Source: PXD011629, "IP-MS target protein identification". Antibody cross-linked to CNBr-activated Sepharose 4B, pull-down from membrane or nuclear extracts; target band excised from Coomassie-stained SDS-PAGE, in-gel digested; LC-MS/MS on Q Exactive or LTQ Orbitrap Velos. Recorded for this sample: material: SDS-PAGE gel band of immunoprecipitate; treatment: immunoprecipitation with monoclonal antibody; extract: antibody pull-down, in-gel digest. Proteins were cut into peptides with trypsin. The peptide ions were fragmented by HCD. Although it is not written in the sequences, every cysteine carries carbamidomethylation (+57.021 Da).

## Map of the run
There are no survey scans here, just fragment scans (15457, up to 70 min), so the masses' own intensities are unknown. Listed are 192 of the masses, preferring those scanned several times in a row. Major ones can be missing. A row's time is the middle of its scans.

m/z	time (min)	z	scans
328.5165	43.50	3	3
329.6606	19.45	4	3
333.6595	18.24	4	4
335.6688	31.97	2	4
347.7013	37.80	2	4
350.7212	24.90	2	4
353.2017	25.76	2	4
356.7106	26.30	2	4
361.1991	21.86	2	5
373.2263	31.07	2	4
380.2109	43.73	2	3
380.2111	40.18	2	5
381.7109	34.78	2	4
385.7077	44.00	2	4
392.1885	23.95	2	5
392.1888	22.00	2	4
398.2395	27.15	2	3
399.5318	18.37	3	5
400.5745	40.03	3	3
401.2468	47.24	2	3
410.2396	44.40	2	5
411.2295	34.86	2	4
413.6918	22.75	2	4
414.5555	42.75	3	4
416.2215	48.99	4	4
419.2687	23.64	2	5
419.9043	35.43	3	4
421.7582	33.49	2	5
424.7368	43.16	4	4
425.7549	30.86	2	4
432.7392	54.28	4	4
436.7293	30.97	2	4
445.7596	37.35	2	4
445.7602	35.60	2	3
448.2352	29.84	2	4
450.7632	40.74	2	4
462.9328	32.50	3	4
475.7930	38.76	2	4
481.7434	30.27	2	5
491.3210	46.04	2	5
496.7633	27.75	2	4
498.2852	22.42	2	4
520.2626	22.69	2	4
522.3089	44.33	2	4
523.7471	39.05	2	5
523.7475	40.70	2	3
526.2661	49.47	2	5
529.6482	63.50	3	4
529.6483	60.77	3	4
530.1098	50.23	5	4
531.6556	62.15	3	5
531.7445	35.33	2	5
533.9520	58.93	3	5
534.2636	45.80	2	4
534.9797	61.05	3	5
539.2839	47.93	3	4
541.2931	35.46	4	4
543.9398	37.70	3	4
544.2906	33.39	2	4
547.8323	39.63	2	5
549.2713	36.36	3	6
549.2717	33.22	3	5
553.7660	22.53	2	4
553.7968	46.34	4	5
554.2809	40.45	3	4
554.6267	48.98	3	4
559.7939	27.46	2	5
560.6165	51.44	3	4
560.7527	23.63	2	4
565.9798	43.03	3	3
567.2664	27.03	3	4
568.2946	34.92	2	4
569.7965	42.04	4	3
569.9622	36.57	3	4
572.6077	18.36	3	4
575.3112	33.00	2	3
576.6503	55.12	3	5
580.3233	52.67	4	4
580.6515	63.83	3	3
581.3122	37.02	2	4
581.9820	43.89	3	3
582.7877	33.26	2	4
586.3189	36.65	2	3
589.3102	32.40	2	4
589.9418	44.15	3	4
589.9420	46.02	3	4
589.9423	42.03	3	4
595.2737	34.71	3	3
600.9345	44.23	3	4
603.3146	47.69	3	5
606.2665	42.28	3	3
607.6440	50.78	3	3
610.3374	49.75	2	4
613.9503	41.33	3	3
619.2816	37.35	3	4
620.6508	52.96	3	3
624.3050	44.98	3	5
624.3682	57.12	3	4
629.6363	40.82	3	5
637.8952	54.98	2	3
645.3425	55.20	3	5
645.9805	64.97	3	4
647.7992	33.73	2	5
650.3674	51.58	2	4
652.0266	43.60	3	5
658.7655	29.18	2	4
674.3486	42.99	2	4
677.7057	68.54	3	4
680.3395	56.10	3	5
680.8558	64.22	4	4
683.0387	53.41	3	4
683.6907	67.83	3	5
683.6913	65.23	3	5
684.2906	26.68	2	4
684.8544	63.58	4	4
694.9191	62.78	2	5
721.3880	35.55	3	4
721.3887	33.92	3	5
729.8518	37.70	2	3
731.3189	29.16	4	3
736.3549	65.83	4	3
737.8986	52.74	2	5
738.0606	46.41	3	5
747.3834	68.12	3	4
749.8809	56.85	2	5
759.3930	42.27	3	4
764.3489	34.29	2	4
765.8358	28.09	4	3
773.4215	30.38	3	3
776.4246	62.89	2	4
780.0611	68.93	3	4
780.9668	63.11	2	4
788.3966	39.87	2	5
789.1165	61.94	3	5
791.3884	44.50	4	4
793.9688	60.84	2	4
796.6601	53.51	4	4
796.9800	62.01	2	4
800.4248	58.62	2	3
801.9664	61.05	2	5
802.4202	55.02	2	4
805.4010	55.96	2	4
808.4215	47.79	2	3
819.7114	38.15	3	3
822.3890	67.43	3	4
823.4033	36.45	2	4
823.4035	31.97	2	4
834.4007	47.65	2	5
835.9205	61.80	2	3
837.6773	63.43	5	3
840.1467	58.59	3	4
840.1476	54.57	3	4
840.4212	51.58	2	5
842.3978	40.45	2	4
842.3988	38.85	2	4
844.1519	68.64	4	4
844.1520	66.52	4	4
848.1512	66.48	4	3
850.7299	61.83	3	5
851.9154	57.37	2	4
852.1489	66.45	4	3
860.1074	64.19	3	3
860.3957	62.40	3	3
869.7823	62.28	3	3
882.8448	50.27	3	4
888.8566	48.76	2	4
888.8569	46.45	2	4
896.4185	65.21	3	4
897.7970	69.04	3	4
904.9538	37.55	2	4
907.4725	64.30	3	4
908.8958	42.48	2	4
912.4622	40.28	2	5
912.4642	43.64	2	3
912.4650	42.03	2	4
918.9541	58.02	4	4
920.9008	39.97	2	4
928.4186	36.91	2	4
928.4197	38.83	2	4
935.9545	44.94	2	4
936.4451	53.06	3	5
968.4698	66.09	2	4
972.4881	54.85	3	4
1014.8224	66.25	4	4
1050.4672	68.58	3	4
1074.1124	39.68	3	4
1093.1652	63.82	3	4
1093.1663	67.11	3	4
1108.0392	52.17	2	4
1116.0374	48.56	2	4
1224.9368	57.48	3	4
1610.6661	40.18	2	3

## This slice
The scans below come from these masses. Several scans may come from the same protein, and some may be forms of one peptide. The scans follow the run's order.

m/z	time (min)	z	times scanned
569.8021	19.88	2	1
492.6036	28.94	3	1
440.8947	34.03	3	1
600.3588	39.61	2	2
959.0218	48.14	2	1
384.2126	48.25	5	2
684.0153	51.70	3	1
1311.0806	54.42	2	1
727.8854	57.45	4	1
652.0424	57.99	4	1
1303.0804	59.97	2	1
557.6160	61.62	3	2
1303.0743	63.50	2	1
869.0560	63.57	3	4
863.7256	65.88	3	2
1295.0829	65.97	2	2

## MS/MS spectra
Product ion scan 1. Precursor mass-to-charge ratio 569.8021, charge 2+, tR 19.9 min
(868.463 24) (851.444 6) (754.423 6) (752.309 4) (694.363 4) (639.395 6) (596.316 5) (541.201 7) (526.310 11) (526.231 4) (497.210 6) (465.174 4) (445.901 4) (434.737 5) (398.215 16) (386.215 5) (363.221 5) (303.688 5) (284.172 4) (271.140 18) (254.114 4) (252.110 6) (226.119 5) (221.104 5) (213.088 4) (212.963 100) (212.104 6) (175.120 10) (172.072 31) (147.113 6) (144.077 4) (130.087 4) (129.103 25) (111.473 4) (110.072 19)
Marked peaks: 147.11 -> y_1; 284.17 -> y_2; 398.22 -> y_3; 526.31 -> y_4; 639.40 -> y_5; 754.42 -> y_6; 868.46 -> y_7; 434.74 -> y_7^2; 172.07 -> b_2; 271.14 -> b_3; 129.10 -> y_1-H2O; 130.09 -> y_1-NH3; 851.44 -> y_7-NH3; 254.11 -> b_3-NH3; 144.08 -> a_2; 252.11 -> int NH; 110.07 -> imm(H)
Proposed peptide: NGVNDIKNHK
Reliability: confident
Close rivals: none in contention
Protein: cAMP-dependent protein kinase catalytic subunit alpha (PRKACA, P17612, Homo sapiens)

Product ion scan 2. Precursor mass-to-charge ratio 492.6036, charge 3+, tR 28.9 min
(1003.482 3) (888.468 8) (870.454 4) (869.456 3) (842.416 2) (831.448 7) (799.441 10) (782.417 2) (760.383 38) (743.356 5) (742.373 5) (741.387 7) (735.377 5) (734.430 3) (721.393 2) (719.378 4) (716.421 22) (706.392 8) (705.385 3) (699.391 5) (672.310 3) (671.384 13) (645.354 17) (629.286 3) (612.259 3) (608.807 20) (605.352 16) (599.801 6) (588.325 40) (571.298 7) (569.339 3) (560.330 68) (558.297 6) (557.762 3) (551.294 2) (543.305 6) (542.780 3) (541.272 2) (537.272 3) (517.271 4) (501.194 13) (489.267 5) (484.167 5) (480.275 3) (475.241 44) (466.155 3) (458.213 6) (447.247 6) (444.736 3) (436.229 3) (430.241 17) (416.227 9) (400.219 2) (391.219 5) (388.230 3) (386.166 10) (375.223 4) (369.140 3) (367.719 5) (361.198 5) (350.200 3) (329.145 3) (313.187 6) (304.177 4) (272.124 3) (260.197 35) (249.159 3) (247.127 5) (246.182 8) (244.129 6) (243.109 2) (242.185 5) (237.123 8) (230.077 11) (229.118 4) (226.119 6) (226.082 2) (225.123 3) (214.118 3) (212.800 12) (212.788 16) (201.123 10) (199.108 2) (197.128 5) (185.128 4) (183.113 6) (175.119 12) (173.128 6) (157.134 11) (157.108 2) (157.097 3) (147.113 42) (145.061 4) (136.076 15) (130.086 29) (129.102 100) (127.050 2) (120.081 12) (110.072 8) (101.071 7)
Marked peaks: 147.11 -> y_1; 260.20 -> y_2; 375.22 -> y_3; 489.27 -> y_4; 645.35 -> y_6; 760.38 -> y_7; 304.18 -> b_2; 361.20 -> b_3; 475.24 -> b_4; 588.33 -> b_5; 716.42 -> b_6; 831.45 -> b_7; 416.23 -> b_7^2; 888.47 -> b_8; 444.74 -> b_8^2; 551.29 -> b_10^2; 608.81 -> b_11^2; 129.10 -> y_1-H2O; 130.09 -> y_1-NH3; 242.19 -> y_2-H2O; 742.37 -> y_7-H2O; 743.36 -> y_7-NH3; 458.21 -> b_4-NH3; 229.12 -> b_4-H2O^2; 571.30 -> b_5-NH3; 699.39 -> b_6-NH3; 350.20 -> b_6-NH3^2; 870.45 -> b_8-H2O; 436.23 -> b_8-NH3^2; 542.78 -> b_10-NH3^2; 599.80 -> b_11-H2O^2; 447.25 -> a_4; 560.33 -> a_5; 157.10 -> int GV; 214.12 -> int VN; 230.08 -> int ND; 244.13 -> int KN[Deamidated]; 272.12 -> int N[Deamidated]GV; 329.15 -> int VND; 386.17 -> int N[Deamidated]GVN; 400.22 -> int KN[Deamidated]GV; 120.08 -> imm(F)
Proposed peptide: RFGNLKN[Deamidated]GVNDIK
Reliability: confident
Close rivals: none in contention
Protein: cAMP-dependent protein kinase catalytic subunit alpha (PRKACA, P17612, Homo sapiens)

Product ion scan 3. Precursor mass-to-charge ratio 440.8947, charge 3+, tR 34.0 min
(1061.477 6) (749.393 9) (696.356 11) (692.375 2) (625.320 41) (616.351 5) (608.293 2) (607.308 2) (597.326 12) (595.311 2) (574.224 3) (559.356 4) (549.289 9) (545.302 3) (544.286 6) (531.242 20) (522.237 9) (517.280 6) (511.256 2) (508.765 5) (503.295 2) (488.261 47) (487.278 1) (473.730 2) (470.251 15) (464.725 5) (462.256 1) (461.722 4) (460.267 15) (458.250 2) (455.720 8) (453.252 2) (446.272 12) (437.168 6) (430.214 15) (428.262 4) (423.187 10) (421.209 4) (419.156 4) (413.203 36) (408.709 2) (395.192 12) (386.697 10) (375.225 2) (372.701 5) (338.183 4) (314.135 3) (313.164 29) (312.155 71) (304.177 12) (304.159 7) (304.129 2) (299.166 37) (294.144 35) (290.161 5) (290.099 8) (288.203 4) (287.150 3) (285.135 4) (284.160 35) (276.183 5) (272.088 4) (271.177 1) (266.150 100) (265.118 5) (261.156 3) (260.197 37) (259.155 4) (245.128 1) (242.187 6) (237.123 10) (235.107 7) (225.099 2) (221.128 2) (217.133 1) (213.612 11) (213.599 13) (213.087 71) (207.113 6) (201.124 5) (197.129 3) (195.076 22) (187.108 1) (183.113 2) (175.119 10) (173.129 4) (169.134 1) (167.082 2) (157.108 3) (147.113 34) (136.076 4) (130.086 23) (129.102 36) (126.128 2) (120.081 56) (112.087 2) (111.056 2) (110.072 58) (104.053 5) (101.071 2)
Marked peaks: 147.11 -> y_1; 260.20 -> y_2; 375.23 -> y_3; 462.26 -> y_4; 549.29 -> y_5; 696.36 -> y_6; 304.18 -> b_2; 488.26 -> b_4; 625.32 -> b_5; 313.16 -> b_5^2; 386.70 -> b_6^2; 430.21 -> b_7^2; 473.73 -> b_8^2; 1061.48 -> b_9; 531.24 -> b_9^2; 129.10 -> y_1-H2O; 130.09 -> y_1-NH3; 242.19 -> y_2-H2O; 287.15 -> b_2-NH3; 470.25 -> b_4-H2O; 607.31 -> b_5-H2O; 608.29 -> b_5-NH3; 304.16 -> b_5-H2O^2; 421.21 -> b_7-H2O^2; 464.73 -> b_8-H2O^2; 522.24 -> b_9-H2O^2; 276.18 -> a_2; 460.27 -> a_4; 597.33 -> a_5; 272.09 -> int SSD-H2O; 290.10 -> int SSD; 437.17 -> int FSSD; 110.07 -> imm(H); 112.09 -> imm(R-NH3); 120.08 -> imm(F)
Proposed peptide: RFPSHFSSDLK
Reliability: confident
Close rivals: none in contention
Protein: cAMP-dependent protein kinase catalytic subunit alpha (PRKACA, P17612, Homo sapiens) (or a close relative)

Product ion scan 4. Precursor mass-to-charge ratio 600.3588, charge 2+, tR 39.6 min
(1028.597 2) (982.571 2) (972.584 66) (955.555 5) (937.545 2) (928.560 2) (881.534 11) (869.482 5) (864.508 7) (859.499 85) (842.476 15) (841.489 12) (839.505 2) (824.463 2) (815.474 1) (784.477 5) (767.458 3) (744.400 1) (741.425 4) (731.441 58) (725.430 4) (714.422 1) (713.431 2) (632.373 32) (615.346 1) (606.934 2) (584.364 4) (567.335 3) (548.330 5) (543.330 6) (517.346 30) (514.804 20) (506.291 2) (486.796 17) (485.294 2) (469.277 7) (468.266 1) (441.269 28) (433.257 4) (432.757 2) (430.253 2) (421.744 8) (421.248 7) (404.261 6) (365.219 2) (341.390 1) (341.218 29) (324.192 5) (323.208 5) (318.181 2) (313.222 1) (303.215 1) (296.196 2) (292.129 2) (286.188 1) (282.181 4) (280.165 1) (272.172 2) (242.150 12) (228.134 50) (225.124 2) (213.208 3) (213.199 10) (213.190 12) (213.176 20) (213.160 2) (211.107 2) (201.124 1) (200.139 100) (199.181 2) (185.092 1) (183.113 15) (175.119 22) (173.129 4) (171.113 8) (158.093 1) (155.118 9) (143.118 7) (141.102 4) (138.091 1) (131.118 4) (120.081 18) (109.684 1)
Marked peaks: 175.12 -> y_1; 303.22 -> y_2; 404.26 -> y_3; 517.35 -> y_4; 632.37 -> y_5; 731.44 -> y_6; 859.50 -> y_7; 430.25 -> y_7^2; 972.58 -> y_8; 486.80 -> y_8^2; 228.13 -> b_2; 341.22 -> b_3; 469.28 -> b_4; 158.09 -> y_1-NH3; 286.19 -> y_2-NH3; 615.35 -> y_5-NH3; 713.43 -> y_6-H2O; 714.42 -> y_6-NH3; 841.49 -> y_7-H2O; 842.48 -> y_7-NH3; 421.25 -> y_7-H2O^2; 421.74 -> y_7-NH3^2; 955.56 -> y_8-NH3; 211.11 -> b_2-NH3; 323.21 -> b_3-H2O; 324.19 -> b_3-NH3; 200.14 -> a_2; 313.22 -> a_3; 242.15 -> int LQ
Proposed peptide: NLLQVDLTKR
Reliability: confident
Close rivals: none in contention
Protein: cAMP-dependent protein kinase catalytic subunit alpha (PRKACA, P17612, Homo sapiens) (or a close relative)

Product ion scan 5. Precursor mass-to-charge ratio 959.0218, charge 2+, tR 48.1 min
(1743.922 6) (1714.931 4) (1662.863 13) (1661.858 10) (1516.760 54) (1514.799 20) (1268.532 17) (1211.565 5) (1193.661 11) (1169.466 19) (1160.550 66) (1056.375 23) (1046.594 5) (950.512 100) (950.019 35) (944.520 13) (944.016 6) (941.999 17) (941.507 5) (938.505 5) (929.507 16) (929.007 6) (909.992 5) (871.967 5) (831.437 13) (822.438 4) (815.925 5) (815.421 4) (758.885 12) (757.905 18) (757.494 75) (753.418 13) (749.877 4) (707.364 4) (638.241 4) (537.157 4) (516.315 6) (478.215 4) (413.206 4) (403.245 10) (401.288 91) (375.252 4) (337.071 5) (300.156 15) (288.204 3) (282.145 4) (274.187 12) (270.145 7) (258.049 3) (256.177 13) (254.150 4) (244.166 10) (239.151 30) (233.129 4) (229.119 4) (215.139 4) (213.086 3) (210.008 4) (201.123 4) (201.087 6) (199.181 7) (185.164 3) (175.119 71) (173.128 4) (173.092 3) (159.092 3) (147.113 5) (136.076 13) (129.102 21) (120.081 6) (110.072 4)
Marked peaks: 175.12 -> y_1; 288.20 -> y_2; 401.29 -> y_3; 516.32 -> y_4; 757.49 -> y_6; 1046.59 -> y_9; 1193.66 -> y_10; 1514.80 -> y_13; 757.91 -> y_13^2; 1661.86 -> y_14; 831.44 -> y_14^2; 256.18 -> b_2; 403.25 -> b_3; 1160.55 -> b_10; 1516.76 -> b_13; 758.89 -> b_13^2; 815.42 -> b_14^2; 871.97 -> b_15^2; 822.44 -> y_14-H2O^2; 239.15 -> b_2-NH3; 707.36 -> b_6-NH3; 749.88 -> b_13-H2O^2; 375.25 -> a_3; 950.02 -> parent-H2O^2; 950.51 -> parent-NH3^2; 201.12 -> int DL-CO; 229.12 -> int DL; 110.07 -> imm(H); 120.08 -> imm(F); 815.93 -> b_14^2 M+1; 1662.86 -> y_14 M+1
Proposed peptide: VRFPSHFSSDLKDLLR
Reliability: confident
Close rivals: none in contention
Protein: cAMP-dependent protein kinase catalytic subunit alpha (PRKACA, P17612, Homo sapiens) (or a close relative)

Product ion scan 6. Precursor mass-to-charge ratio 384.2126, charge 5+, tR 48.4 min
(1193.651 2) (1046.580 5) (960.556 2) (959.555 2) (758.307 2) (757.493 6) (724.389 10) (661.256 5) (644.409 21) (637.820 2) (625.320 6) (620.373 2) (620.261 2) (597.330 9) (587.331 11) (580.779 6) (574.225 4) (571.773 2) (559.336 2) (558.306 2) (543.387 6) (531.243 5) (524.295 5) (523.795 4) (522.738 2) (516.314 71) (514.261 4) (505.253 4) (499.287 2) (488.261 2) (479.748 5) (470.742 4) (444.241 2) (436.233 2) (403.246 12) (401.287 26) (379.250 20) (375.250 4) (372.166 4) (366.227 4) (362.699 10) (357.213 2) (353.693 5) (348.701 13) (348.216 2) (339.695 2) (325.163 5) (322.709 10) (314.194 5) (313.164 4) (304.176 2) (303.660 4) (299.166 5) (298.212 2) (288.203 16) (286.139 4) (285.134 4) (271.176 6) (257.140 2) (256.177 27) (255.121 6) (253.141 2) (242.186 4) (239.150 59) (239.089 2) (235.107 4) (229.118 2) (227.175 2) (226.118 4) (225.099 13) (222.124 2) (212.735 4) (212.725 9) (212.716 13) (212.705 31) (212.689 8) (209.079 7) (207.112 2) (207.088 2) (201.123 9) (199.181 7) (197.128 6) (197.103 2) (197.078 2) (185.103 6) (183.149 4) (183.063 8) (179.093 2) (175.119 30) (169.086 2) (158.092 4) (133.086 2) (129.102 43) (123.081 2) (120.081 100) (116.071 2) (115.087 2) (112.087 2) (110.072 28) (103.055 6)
The same neutral mass as scan 5, at another charge and at about the same time. Recurring here: scan 5's b_3, y_1, y_2, y_3, y_4, y_6, y_9 and y_10.
Marked peaks: 175.12 -> y_1; 288.20 -> y_2; 401.29 -> y_3; 516.31 -> y_4; 644.41 -> y_5; 322.71 -> y_5^2; 757.49 -> y_6; 379.25 -> y_6^2; 959.56 -> y_8; 1046.58 -> y_9; 523.80 -> y_9^2; 1193.65 -> y_10; 597.33 -> y_10^2; 444.24 -> y_11^3; 256.18 -> b_2; 403.25 -> b_3; 587.33 -> b_5; 724.39 -> b_6; 362.70 -> b_6^2; 436.23 -> b_7^2; 479.75 -> b_8^2; 580.78 -> b_10^2; 158.09 -> y_1-NH3; 271.18 -> y_2-NH3; 499.29 -> y_4-NH3; 314.19 -> y_5-NH3^2; 239.15 -> b_2-NH3; 120.08 -> b_2-NH3^2; 353.69 -> b_6-H2O^2; 470.74 -> b_8-H2O^2; 514.26 -> b_9-H2O^2; 571.77 -> b_10-H2O^2; 375.25 -> a_3; 559.34 -> a_5; 197.10 -> int SH-CO; 199.18 -> int LL-CO; 201.12 -> int DL-CO; 207.09 -> int SH-H2O; 207.11 -> int FS-CO; 225.10 -> int SH; 227.18 -> int LL; 229.12 -> int DL; 235.11 -> int FS; 242.19 -> int LK; 257.14 -> int HF-CO; 285.13 -> int HF; 304.18 -> int RF; 357.21 -> int DLK; 372.17 -> int SHF; 488.26 -> int RFPS; 110.07 -> imm(H); 112.09 -> imm(R-NH3); 524.30 -> y_9^2 M+1; 960.56 -> y_8 M+1
Proposed peptide: VRFPSHFSSDLKDLLR
Reliability: confident
Close rivals: none in contention
Protein: cAMP-dependent protein kinase catalytic subunit alpha (PRKACA, P17612, Homo sapiens) (or a close relative)

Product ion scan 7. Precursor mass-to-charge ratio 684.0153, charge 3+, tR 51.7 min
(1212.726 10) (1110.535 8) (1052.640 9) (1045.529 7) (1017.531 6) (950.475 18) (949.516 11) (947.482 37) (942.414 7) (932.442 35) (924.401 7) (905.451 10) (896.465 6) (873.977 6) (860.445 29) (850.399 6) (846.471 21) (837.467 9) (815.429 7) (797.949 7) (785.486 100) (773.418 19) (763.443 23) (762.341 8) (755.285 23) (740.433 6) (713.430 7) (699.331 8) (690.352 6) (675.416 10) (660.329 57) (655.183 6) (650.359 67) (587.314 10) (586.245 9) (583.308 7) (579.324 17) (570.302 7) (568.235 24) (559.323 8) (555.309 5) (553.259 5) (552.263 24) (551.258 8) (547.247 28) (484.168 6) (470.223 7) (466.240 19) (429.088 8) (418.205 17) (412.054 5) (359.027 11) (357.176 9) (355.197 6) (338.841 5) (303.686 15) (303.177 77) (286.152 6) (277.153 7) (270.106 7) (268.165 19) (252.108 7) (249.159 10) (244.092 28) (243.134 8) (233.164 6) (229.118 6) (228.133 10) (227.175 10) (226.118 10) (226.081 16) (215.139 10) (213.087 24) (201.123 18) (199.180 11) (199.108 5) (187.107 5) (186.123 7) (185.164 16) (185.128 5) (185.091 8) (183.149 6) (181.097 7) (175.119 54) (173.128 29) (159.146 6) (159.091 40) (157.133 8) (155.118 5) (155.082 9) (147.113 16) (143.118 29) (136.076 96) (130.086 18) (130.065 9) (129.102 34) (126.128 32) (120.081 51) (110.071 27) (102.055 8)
Marked peaks: 175.12 -> y_1; 303.18 -> y_2; 466.24 -> y_3; 579.32 -> y_4; 650.36 -> y_5; 763.44 -> y_6; 949.52 -> y_7; 583.31 -> y_9^2; 252.11 -> b_2; 357.18 -> b_5^2; 551.26 -> b_9^2; 286.15 -> y_2-NH3; 110.07 -> imm(H); 120.08 -> imm(F); 136.08 -> imm(Y); 159.09 -> imm(W)
Proposed peptide: NHKWFATTDWIAIYQR
Reliability: confident
Close rivals: none in contention
Protein: cAMP-dependent protein kinase catalytic subunit alpha (PRKACA, P17612, Homo sapiens)

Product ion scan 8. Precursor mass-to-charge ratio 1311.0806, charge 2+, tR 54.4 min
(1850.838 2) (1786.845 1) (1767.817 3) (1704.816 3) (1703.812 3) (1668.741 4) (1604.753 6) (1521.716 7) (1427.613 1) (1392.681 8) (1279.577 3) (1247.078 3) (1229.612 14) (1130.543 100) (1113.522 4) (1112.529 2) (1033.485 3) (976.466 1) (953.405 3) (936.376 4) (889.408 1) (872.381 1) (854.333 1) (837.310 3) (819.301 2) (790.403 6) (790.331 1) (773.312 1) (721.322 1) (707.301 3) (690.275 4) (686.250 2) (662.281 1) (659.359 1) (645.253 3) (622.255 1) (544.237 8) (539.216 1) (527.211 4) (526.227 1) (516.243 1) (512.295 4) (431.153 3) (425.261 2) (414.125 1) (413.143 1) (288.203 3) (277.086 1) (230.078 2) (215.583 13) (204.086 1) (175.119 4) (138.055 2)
Marked peaks: 175.12 -> y_1; 288.20 -> y_2; 425.26 -> y_3; 512.30 -> y_4; 659.36 -> y_5; 790.40 -> y_6; 976.47 -> y_8; 1033.49 -> y_9; 1130.54 -> y_10; 1229.61 -> y_11; 1392.68 -> y_12; 1521.72 -> y_13; 1668.74 -> y_14; 1767.82 -> y_15; 230.08 -> b_2; 431.15 -> b_4; 544.24 -> b_5; 707.30 -> b_6; 854.33 -> b_7; 953.41 -> b_8; 1112.53 -> y_10-H2O; 1113.52 -> y_10-NH3; 1604.75 -> y_14-CH4SO; 1703.81 -> y_15-CH4SO; 413.14 -> b_4-H2O; 414.13 -> b_4-NH3; 526.23 -> b_5-H2O; 527.21 -> b_5-NH3; 690.28 -> b_6-NH3; 837.31 -> b_7-NH3; 889.41 -> b_8-CH4SO; 936.38 -> b_8-NH3; 1427.61 -> b_12-CH4SO; 516.24 -> a_5; 277.09 -> int M[Oxidation]E; 539.22 -> int VM[Oxidation]EY; 1704.82 -> y_15-CH4SO M+1
Proposed peptide: DNSNLYM[Oxidation]VM[Oxidation]EYVPGGEMFSHLR
Reliability: confident
Close rivals: none in contention
Protein: cAMP-dependent protein kinase catalytic subunit alpha (PRKACA, P17612, Homo sapiens) (or a close relative)

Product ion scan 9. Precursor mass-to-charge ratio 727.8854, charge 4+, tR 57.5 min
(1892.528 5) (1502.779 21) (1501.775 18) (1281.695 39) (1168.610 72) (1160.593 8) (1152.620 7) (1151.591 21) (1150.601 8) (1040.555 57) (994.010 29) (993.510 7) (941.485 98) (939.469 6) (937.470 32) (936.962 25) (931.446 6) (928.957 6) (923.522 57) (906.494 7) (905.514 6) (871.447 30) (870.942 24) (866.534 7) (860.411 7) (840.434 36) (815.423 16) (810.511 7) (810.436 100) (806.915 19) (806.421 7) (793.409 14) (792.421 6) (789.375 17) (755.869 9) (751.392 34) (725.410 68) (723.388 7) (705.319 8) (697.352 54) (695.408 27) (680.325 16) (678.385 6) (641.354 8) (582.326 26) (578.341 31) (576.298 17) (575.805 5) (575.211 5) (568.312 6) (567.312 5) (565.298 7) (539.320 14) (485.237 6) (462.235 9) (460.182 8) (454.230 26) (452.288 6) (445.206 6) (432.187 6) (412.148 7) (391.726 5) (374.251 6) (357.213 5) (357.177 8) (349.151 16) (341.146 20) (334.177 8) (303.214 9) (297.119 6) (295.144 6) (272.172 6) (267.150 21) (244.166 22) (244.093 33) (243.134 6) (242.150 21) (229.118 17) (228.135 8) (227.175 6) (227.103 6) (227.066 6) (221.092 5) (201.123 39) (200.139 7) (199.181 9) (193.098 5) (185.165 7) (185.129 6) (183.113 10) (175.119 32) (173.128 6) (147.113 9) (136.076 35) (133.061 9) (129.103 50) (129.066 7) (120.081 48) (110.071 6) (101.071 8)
Marked peaks: 175.12 -> y_1; 303.21 -> y_2; 374.25 -> y_3; 578.34 -> y_5; 725.41 -> y_6; 840.43 -> y_7; 941.49 -> y_8; 1040.56 -> y_9; 1168.61 -> y_10; 1281.70 -> y_11; 641.35 -> y_11^2; 1501.78 -> y_13; 751.39 -> y_13^2; 815.42 -> y_14^2; 936.96 -> y_16^2; 993.51 -> y_17^2; 229.12 -> b_2; 357.21 -> b_3; 697.35 -> b_6; 810.44 -> b_7; 923.52 -> b_8; 1150.60 -> y_10-H2O; 1151.59 -> y_10-NH3; 575.81 -> y_10-H2O^2; 576.30 -> y_10-NH3^2; 806.42 -> y_14-H2O^2; 806.92 -> y_14-NH3^2; 870.94 -> y_15-NH3^2; 565.30 -> b_5-H2O; 680.33 -> b_6-NH3; 792.42 -> b_7-H2O; 793.41 -> b_7-NH3; 905.51 -> b_8-H2O; 906.49 -> b_8-NH3; 567.31 -> b_10-H2O^2; 201.12 -> a_2; 723.39 -> parent-H2O^4; 193.10 -> int GY-CO; 199.18 -> int LL-CO; 200.14 -> int AK; 221.09 -> int GY; 227.10 -> int PE; 227.18 -> int LL; 228.14 -> int NL; 242.15 -> int IQ; 244.09 -> int EN; 334.18 -> int GYI; 341.15 -> int PEN; 349.15 -> int QGY; 357.18 -> int ENL; 454.23 -> int PENL; 462.24 -> int QGYI; 485.24 -> int IDQQ; 101.07 -> imm(Q); 120.08 -> imm(F); 136.08 -> imm(Y); 871.45 -> y_15-NH3^2 M+1; 937.47 -> y_16^2 M+1; 1502.78 -> y_13 M+1
Proposed peptide: DLKPENLLIDQQGYIQVTDFGFAKR
Reliability: fairly confident
Close rivals: DLKPENLLIDQQGYLQVTDFGFAKR [doubtful]
Protein: cAMP-dependent protein kinase catalytic subunit alpha (PRKACA, P17612, Homo sapiens) (or a close relative)

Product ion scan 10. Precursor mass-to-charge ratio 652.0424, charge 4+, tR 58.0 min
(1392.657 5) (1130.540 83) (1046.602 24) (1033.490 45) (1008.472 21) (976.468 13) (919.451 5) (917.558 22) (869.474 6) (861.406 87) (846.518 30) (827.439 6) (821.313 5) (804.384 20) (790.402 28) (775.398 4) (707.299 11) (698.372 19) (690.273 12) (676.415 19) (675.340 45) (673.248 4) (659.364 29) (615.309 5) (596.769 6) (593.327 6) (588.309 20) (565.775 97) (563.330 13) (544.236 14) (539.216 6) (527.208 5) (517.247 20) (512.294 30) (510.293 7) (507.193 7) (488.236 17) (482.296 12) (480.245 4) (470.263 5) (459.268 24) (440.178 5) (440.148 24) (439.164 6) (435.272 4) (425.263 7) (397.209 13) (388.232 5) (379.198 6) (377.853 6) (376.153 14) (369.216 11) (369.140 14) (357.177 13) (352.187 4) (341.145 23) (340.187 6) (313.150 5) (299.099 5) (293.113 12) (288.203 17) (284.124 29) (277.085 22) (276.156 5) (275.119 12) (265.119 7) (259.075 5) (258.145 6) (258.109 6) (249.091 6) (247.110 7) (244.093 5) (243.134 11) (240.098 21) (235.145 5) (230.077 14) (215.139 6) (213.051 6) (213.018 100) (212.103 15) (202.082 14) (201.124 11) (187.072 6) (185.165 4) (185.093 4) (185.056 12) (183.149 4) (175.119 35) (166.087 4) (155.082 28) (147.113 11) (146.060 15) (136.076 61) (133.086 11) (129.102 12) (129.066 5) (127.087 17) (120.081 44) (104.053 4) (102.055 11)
Relative to scan 8, this peptide measures about 16.01 Da lighter. Shared peaks include that scan's y_2, y_3, y_4, y_5, y_6, y_8, y_9 and y_10.
Marked peaks: 175.12 -> y_1; 288.20 -> y_2; 425.26 -> y_3; 512.29 -> y_4; 659.36 -> y_5; 790.40 -> y_6; 919.45 -> y_7; 976.47 -> y_8; 1033.49 -> y_9; 517.25 -> y_9^2; 1130.54 -> y_10; 565.78 -> y_10^2; 615.31 -> y_11^2; 230.08 -> b_2; 544.24 -> b_5; 707.30 -> b_6; 213.05 -> b_2-NH3; 299.10 -> b_3-H2O; 527.21 -> b_5-NH3; 690.27 -> b_6-NH3; 821.31 -> b_7-NH3; 202.08 -> a_2; 212.10 -> int PGG; 244.09 -> int GGE; 341.15 -> int PGGE; 376.15 -> int VM[Oxidation]E; 440.15 -> int M[Oxidation]EY; 507.19 -> int MVM[Oxidation]E; 539.22 -> int VM[Oxidation]EY; 102.06 -> imm(E); 104.05 -> imm(M); 120.08 -> imm(F); 136.08 -> imm(Y)
Proposed peptide: DNSNLYMVM[Oxidation]EYVPGGEMFSHLR
Reliability: fairly confident
Close rivals: DNSNLYM[Oxidation]VMEYVPGGEMFSHLR [doubtful]
Protein: cAMP-dependent protein kinase catalytic subunit alpha (PRKACA, P17612, Homo sapiens) (or a close relative)

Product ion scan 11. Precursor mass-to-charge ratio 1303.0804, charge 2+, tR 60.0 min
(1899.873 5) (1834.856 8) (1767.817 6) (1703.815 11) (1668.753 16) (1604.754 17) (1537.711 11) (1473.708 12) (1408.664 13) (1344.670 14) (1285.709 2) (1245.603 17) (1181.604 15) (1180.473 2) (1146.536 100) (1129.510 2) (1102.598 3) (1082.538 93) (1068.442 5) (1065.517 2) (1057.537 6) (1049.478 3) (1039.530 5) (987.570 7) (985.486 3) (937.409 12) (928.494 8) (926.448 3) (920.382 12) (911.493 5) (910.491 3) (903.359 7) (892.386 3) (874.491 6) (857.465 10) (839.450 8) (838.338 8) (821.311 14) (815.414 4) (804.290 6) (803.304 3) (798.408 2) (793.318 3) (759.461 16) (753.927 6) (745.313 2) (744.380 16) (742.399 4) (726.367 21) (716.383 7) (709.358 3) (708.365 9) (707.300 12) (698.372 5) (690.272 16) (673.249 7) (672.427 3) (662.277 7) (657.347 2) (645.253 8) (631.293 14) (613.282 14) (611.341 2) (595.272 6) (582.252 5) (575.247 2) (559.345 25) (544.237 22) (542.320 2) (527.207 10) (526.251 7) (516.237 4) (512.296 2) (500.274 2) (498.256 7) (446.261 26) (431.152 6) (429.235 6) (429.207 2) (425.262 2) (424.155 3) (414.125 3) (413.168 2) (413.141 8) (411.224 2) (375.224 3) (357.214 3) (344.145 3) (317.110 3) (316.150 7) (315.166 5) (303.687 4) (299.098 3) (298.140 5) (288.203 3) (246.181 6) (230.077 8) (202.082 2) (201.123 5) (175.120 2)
The same neutral mass as scan 10, in a different charge state, but 2 min later. A modification may sit on another residue here, which would move the fragments between the two sites. The peaks in common include scan 10's b_2, b_5, b_6, y_1, y_2, y_3 and y_4.
Marked peaks: 175.12 -> y_1; 288.20 -> y_2; 425.26 -> y_3; 512.30 -> y_4; 1049.48 -> y_9; 1146.54 -> y_10; 1245.60 -> y_11; 1408.66 -> y_12; 1537.71 -> y_13; 1668.75 -> y_14; 1767.82 -> y_15; 230.08 -> b_2; 317.11 -> b_3; 431.15 -> b_4; 544.24 -> b_5; 707.30 -> b_6; 838.34 -> b_7; 937.41 -> b_8; 1068.44 -> b_9; 742.40 -> y_6-CH4SO; 985.49 -> y_9-CH4SO; 1082.54 -> y_10-CH4SO; 1129.51 -> y_10-NH3; 1181.60 -> y_11-CH4SO; 1344.67 -> y_12-CH4SO; 1473.71 -> y_13-CH4SO; 1604.75 -> y_14-CH4SO; 1703.82 -> y_15-CH4SO; 1834.86 -> y_16-CH4SO; 299.10 -> b_3-H2O; 413.14 -> b_4-H2O; 414.13 -> b_4-NH3; 527.21 -> b_5-NH3; 690.27 -> b_6-NH3; 821.31 -> b_7-NH3; 920.38 -> b_8-NH3; 1180.47 -> b_10-NH3; 202.08 -> a_2; 315.17 -> int SNL; 424.16 -> int MEY; 429.21 -> int NSNL
Proposed peptide: DNSNLYMVMEYVPGGEM[Oxidation]FSHLR
Reliability: confident
Close rivals: none in contention
Protein: cAMP-dependent protein kinase catalytic subunit alpha (PRKACA, P17612, Homo sapiens) (or a close relative)

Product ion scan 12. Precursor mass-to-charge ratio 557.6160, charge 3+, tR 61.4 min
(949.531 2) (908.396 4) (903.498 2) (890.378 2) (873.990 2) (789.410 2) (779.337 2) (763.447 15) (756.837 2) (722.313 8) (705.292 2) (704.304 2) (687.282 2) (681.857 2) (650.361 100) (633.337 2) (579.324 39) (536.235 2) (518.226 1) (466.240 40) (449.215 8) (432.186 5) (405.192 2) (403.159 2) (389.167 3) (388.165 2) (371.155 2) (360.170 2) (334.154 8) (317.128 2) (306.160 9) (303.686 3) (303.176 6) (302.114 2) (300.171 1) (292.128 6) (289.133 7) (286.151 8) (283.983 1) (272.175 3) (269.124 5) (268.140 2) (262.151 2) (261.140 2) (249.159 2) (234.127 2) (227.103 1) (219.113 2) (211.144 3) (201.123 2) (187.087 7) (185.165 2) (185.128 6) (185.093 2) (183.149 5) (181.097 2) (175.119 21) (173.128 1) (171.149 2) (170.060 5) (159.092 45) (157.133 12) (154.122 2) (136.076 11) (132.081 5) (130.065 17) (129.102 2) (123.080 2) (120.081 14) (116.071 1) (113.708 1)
Relative to scan 7, the neutral mass is about 379.20 Da lighter. The peaks in common include that scan's y_1, y_2, y_3, y_4, y_5, y_6 and y_7.
Marked peaks: 175.12 -> y_1; 303.18 -> y_2; 466.24 -> y_3; 579.32 -> y_4; 650.36 -> y_5; 763.45 -> y_6; 949.53 -> y_7; 334.15 -> b_2; 405.19 -> b_3; 722.31 -> b_6; 908.40 -> b_7; 286.15 -> y_2-NH3; 449.22 -> y_3-NH3; 633.34 -> y_5-NH3; 704.30 -> b_6-H2O; 890.38 -> b_7-H2O; 306.16 -> a_2; 157.13 -> int IA-CO; 185.13 -> int IA; 219.11 -> int FA; 272.18 -> int WI-CO; 292.13 -> int YQ; 300.17 -> int WI; 302.11 -> int DW; 389.17 -> int ATTD; 403.16 -> int TDW; 120.08 -> imm(F); 136.08 -> imm(Y); 159.09 -> imm(W)
Proposed peptide: WFATTDWIAIYQR
Reliability: confident
Close rivals: none in contention
Protein: cAMP-dependent protein kinase catalytic subunit alpha (PRKACA, P17612, Homo sapiens) (or a close relative)

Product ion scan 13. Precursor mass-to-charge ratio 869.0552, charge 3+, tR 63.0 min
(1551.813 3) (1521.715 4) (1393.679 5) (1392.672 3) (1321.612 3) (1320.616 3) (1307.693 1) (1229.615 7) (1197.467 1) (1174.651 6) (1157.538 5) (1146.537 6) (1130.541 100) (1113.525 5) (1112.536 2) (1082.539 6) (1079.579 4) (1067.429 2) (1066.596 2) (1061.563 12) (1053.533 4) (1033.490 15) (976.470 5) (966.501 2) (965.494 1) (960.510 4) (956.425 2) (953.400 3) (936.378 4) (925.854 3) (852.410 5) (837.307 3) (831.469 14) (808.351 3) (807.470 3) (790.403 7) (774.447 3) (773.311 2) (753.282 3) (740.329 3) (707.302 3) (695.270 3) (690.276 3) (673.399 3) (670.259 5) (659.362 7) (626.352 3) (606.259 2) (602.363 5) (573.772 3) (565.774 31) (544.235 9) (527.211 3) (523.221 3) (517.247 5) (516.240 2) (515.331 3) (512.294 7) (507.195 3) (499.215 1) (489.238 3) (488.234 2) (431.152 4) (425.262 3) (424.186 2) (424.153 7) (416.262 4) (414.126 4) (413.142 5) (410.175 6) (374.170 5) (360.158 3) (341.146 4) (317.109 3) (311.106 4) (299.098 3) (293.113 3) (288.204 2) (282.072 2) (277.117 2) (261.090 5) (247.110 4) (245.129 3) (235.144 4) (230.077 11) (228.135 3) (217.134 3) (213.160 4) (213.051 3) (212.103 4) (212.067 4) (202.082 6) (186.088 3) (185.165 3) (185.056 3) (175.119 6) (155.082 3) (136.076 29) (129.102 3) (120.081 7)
The same neutral mass as scan 11, at another charge, but 3 min later. A modification may sit on another residue here, which would move the fragments between the two sites. The peaks in common include scan 11's b_3, b_4, b_5, b_6, y_1, y_2, y_3 and y_4.
Marked peaks: 175.12 -> y_1; 288.20 -> y_2; 425.26 -> y_3; 512.29 -> y_4; 659.36 -> y_5; 790.40 -> y_6; 976.47 -> y_8; 1033.49 -> y_9; 517.25 -> y_9^2; 1130.54 -> y_10; 565.77 -> y_10^2; 1229.62 -> y_11; 1392.67 -> y_12; 1521.72 -> y_13; 230.08 -> b_2; 317.11 -> b_3; 431.15 -> b_4; 544.24 -> b_5; 707.30 -> b_6; 953.40 -> b_8; 1112.54 -> y_10-H2O; 212.07 -> b_2-H2O; 213.05 -> b_2-NH3; 299.10 -> b_3-H2O; 413.14 -> b_4-H2O; 414.13 -> b_4-NH3; 527.21 -> b_5-NH3; 690.28 -> b_6-NH3; 837.31 -> b_7-NH3; 936.38 -> b_8-NH3; 202.08 -> a_2; 516.24 -> a_5; 155.08 -> int PG; 212.10 -> int PGG; 228.14 -> int NL; 247.11 -> int M[Oxidation]V; 261.09 -> int ME; 293.11 -> int EY; 311.11 -> int YM[Oxidation]; 341.15 -> int PGGE; 360.16 -> int VME; 410.18 -> int YM[Oxidation]V; 424.15 -> int MEY; 489.24 -> int EYVP; 507.20 -> int M[Oxidation]VME; 523.22 -> int VMEY; 120.08 -> imm(F); 136.08 -> imm(Y); 1393.68 -> y_12 M+1
Proposed peptide: DNSNLYM[Oxidation]VMEYVPGGEMFSHLR
Reliability: confident
Close rivals: none in contention
Protein: cAMP-dependent protein kinase catalytic subunit alpha (PRKACA, P17612, Homo sapiens) (or a close relative)
Probable co-eluting peptide: IVVQGEPGDDFYIITEGTASVLQR, 3+, precursor 869.78. Ions: 213.16 -> b_2; 416.26 -> y_3; 515.33 -> y_4; 602.36 -> y_5; 626.35 -> b_6; 673.40 -> y_6; 774.45 -> y_7; 831.47 -> y_8; 960.51 -> y_9; 1061.56 -> y_10; 1320.62 -> b_12

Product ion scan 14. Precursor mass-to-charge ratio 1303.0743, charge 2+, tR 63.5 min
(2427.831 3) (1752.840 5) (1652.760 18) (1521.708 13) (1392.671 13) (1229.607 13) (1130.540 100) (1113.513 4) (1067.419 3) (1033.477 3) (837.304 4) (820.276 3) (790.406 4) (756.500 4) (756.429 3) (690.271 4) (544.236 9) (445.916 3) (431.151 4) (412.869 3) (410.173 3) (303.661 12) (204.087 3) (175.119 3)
The same neutral mass as scan 10, in a different charge state, but 6 min later. A modification may sit on another residue here, which would move the fragments between the two sites. The peaks in common include scan 10's b_5, y_1, y_6 and y_10.
Marked peaks: 175.12 -> y_1; 790.41 -> y_6; 1130.54 -> y_10; 1229.61 -> y_11; 1392.67 -> y_12; 1521.71 -> y_13; 1652.76 -> y_14; 431.15 -> b_4; 544.24 -> b_5; 1113.51 -> y_10-NH3; 690.27 -> b_6-NH3; 837.30 -> b_7-NH3; 1067.42 -> b_9-NH3; 410.17 -> int YM[Oxidation]V
Proposed peptide: DNSNLYM[Oxidation]VMEYVPGGEMFSHLR
Reliability: fairly confident
Close rivals: none in contention
Protein: cAMP-dependent protein kinase catalytic subunit alpha (PRKACA, P17612, Homo sapiens) (or a close relative)

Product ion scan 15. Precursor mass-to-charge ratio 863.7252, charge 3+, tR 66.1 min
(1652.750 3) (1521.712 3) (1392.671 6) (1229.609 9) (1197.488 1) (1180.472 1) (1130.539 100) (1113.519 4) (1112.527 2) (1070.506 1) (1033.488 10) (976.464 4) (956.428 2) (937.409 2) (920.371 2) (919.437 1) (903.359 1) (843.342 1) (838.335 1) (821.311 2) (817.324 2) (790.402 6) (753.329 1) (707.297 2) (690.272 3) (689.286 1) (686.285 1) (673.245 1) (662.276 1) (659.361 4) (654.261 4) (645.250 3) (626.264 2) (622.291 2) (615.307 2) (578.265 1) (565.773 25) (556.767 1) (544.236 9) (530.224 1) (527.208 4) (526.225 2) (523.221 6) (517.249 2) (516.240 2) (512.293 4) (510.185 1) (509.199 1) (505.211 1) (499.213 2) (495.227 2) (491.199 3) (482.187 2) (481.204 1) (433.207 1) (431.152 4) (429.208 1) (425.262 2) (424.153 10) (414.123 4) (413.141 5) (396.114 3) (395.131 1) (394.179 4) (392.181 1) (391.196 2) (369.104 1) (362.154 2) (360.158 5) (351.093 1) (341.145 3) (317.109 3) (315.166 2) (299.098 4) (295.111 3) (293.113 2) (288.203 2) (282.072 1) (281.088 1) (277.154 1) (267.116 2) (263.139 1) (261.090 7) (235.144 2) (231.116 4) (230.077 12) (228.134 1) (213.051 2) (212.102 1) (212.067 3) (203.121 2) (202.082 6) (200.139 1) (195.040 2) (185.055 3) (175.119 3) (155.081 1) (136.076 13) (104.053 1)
Against scan 14, this peptide measures about 15.98 Da lighter. Recurring here: that scan's b_5, y_1, y_6, y_10, y_11, y_12, y_13 and y_14.
Marked peaks: 175.12 -> y_1; 288.20 -> y_2; 425.26 -> y_3; 512.29 -> y_4; 659.36 -> y_5; 790.40 -> y_6; 919.44 -> y_7; 976.46 -> y_8; 1033.49 -> y_9; 517.25 -> y_9^2; 1130.54 -> y_10; 565.77 -> y_10^2; 1229.61 -> y_11; 615.31 -> y_11^2; 1392.67 -> y_12; 1521.71 -> y_13; 1652.75 -> y_14; 230.08 -> b_2; 317.11 -> b_3; 431.15 -> b_4; 544.24 -> b_5; 707.30 -> b_6; 838.34 -> b_7; 937.41 -> b_8; 1197.49 -> b_10; 1112.53 -> y_10-H2O; 1113.52 -> y_10-NH3; 556.77 -> y_10-H2O^2; 212.07 -> b_2-H2O; 213.05 -> b_2-NH3; 299.10 -> b_3-H2O; 413.14 -> b_4-H2O; 414.12 -> b_4-NH3; 526.23 -> b_5-H2O; 527.21 -> b_5-NH3; 689.29 -> b_6-H2O; 690.27 -> b_6-NH3; 821.31 -> b_7-NH3; 1180.47 -> b_10-NH3; 202.08 -> a_2; 516.24 -> a_5; 155.08 -> int PG; 200.14 -> int NL-CO; 203.12 -> int MV-CO; 212.10 -> int PGG; 228.13 -> int NL; 231.12 -> int MV; 235.14 -> int YV-CO; 261.09 -> int ME; 263.14 -> int YV; 267.12 -> int YM-CO; 277.15 -> int LY; 293.11 -> int EY; 295.11 -> int YM; 315.17 -> int SNL; 341.15 -> int PGGE; 360.16 -> int VME; 362.15 -> int MVM; 391.20 -> int NLY; 392.18 -> int EYV; 394.18 -> int YMV; 424.15 -> int MEY; 429.21 -> int NSNL; 491.20 -> int MVME; 523.22 -> int VMEY; 104.05 -> imm(M); 136.08 -> imm(Y)
Proposed peptide: DNSNLYMVMEYVPGGEMFSHLR
Reliability: confident
Close rivals: none in contention
Protein: cAMP-dependent protein kinase catalytic subunit alpha (PRKACA, P17612, Homo sapiens) (or a close relative)

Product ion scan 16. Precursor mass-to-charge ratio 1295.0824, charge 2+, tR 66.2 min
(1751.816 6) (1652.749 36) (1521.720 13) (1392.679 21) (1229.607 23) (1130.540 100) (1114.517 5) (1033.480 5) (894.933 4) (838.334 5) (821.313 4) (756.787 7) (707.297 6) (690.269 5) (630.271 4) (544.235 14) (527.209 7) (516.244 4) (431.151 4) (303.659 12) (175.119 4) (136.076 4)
The same neutral mass as scan 15, at another charge and at about the same time. Recurring here: scan 15's b_7, y_1, y_9, y_10, y_11, y_12, y_13 and y_14.
Marked peaks: 175.12 -> y_1; 1033.48 -> y_9; 1130.54 -> y_10; 1229.61 -> y_11; 1392.68 -> y_12; 1521.72 -> y_13; 1652.75 -> y_14; 1751.82 -> y_15; 431.15 -> b_4; 544.24 -> b_5; 707.30 -> b_6; 838.33 -> b_7; 527.21 -> b_5-NH3; 690.27 -> b_6-NH3; 821.31 -> b_7-NH3; 136.08 -> imm(Y)
Proposed peptide: DNSNLYMVMEYVPGGEMFSHLR
Reliability: confident
Close rivals: none in contention
Protein: cAMP-dependent protein kinase catalytic subunit alpha (PRKACA, P17612, Homo sapiens) (or a close relative)

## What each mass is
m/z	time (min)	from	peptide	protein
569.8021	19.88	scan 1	NGVNDIKNHK	PRKACA
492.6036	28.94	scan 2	RFGNLKN[Deamidated]GVNDIK	PRKACA
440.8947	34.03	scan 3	RFPSHFSSDLK	PRKACA (or a close relative)
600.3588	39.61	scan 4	NLLQVDLTKR	PRKACA (or a close relative)
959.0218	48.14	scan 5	VRFPSHFSSDLKDLLR	PRKACA (or a close relative)
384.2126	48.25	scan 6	VRFPSHFSSDLKDLLR	PRKACA (or a close relative)
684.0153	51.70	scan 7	NHKWFATTDWIAIYQR	PRKACA
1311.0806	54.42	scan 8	DNSNLYM[Oxidation]VM[Oxidation]EYVPGGEMFSHLR	PRKACA (or a close relative)
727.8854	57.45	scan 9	DLKPENLLIDQQGYIQVTDFGFAKR	PRKACA (or a close relative)
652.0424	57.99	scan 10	DNSNLYMVM[Oxidation]EYVPGGEMFSHLR (site uncertain)	PRKACA (or a close relative)
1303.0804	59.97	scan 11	DNSNLYMVMEYVPGGEM[Oxidation]FSHLR	PRKACA (or a close relative)
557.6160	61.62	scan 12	WFATTDWIAIYQR	PRKACA (or a close relative)
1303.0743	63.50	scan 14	DNSNLYM[Oxidation]VMEYVPGGEMFSHLR	PRKACA (or a close relative)
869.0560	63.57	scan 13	DNSNLYM[Oxidation]VMEYVPGGEMFSHLR	PRKACA (or a close relative)
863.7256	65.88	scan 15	DNSNLYMVMEYVPGGEMFSHLR	PRKACA (or a close relative)
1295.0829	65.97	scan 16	DNSNLYMVMEYVPGGEMFSHLR	PRKACA (or a close relative)

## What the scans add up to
- Scans 1, 2, 3, 4, 5, 6, 7, 8, 9, 10, 11, 12, 13, 14, 15 and 16: 9 peptides of cAMP-dependent protein kinase catalytic subunit alpha (PRKACA, P17612, Homo sapiens). These scans cover residues 113-134, 167-191 and 256-309 of its 351 residues. 6 of the peptides could also come from a close relative.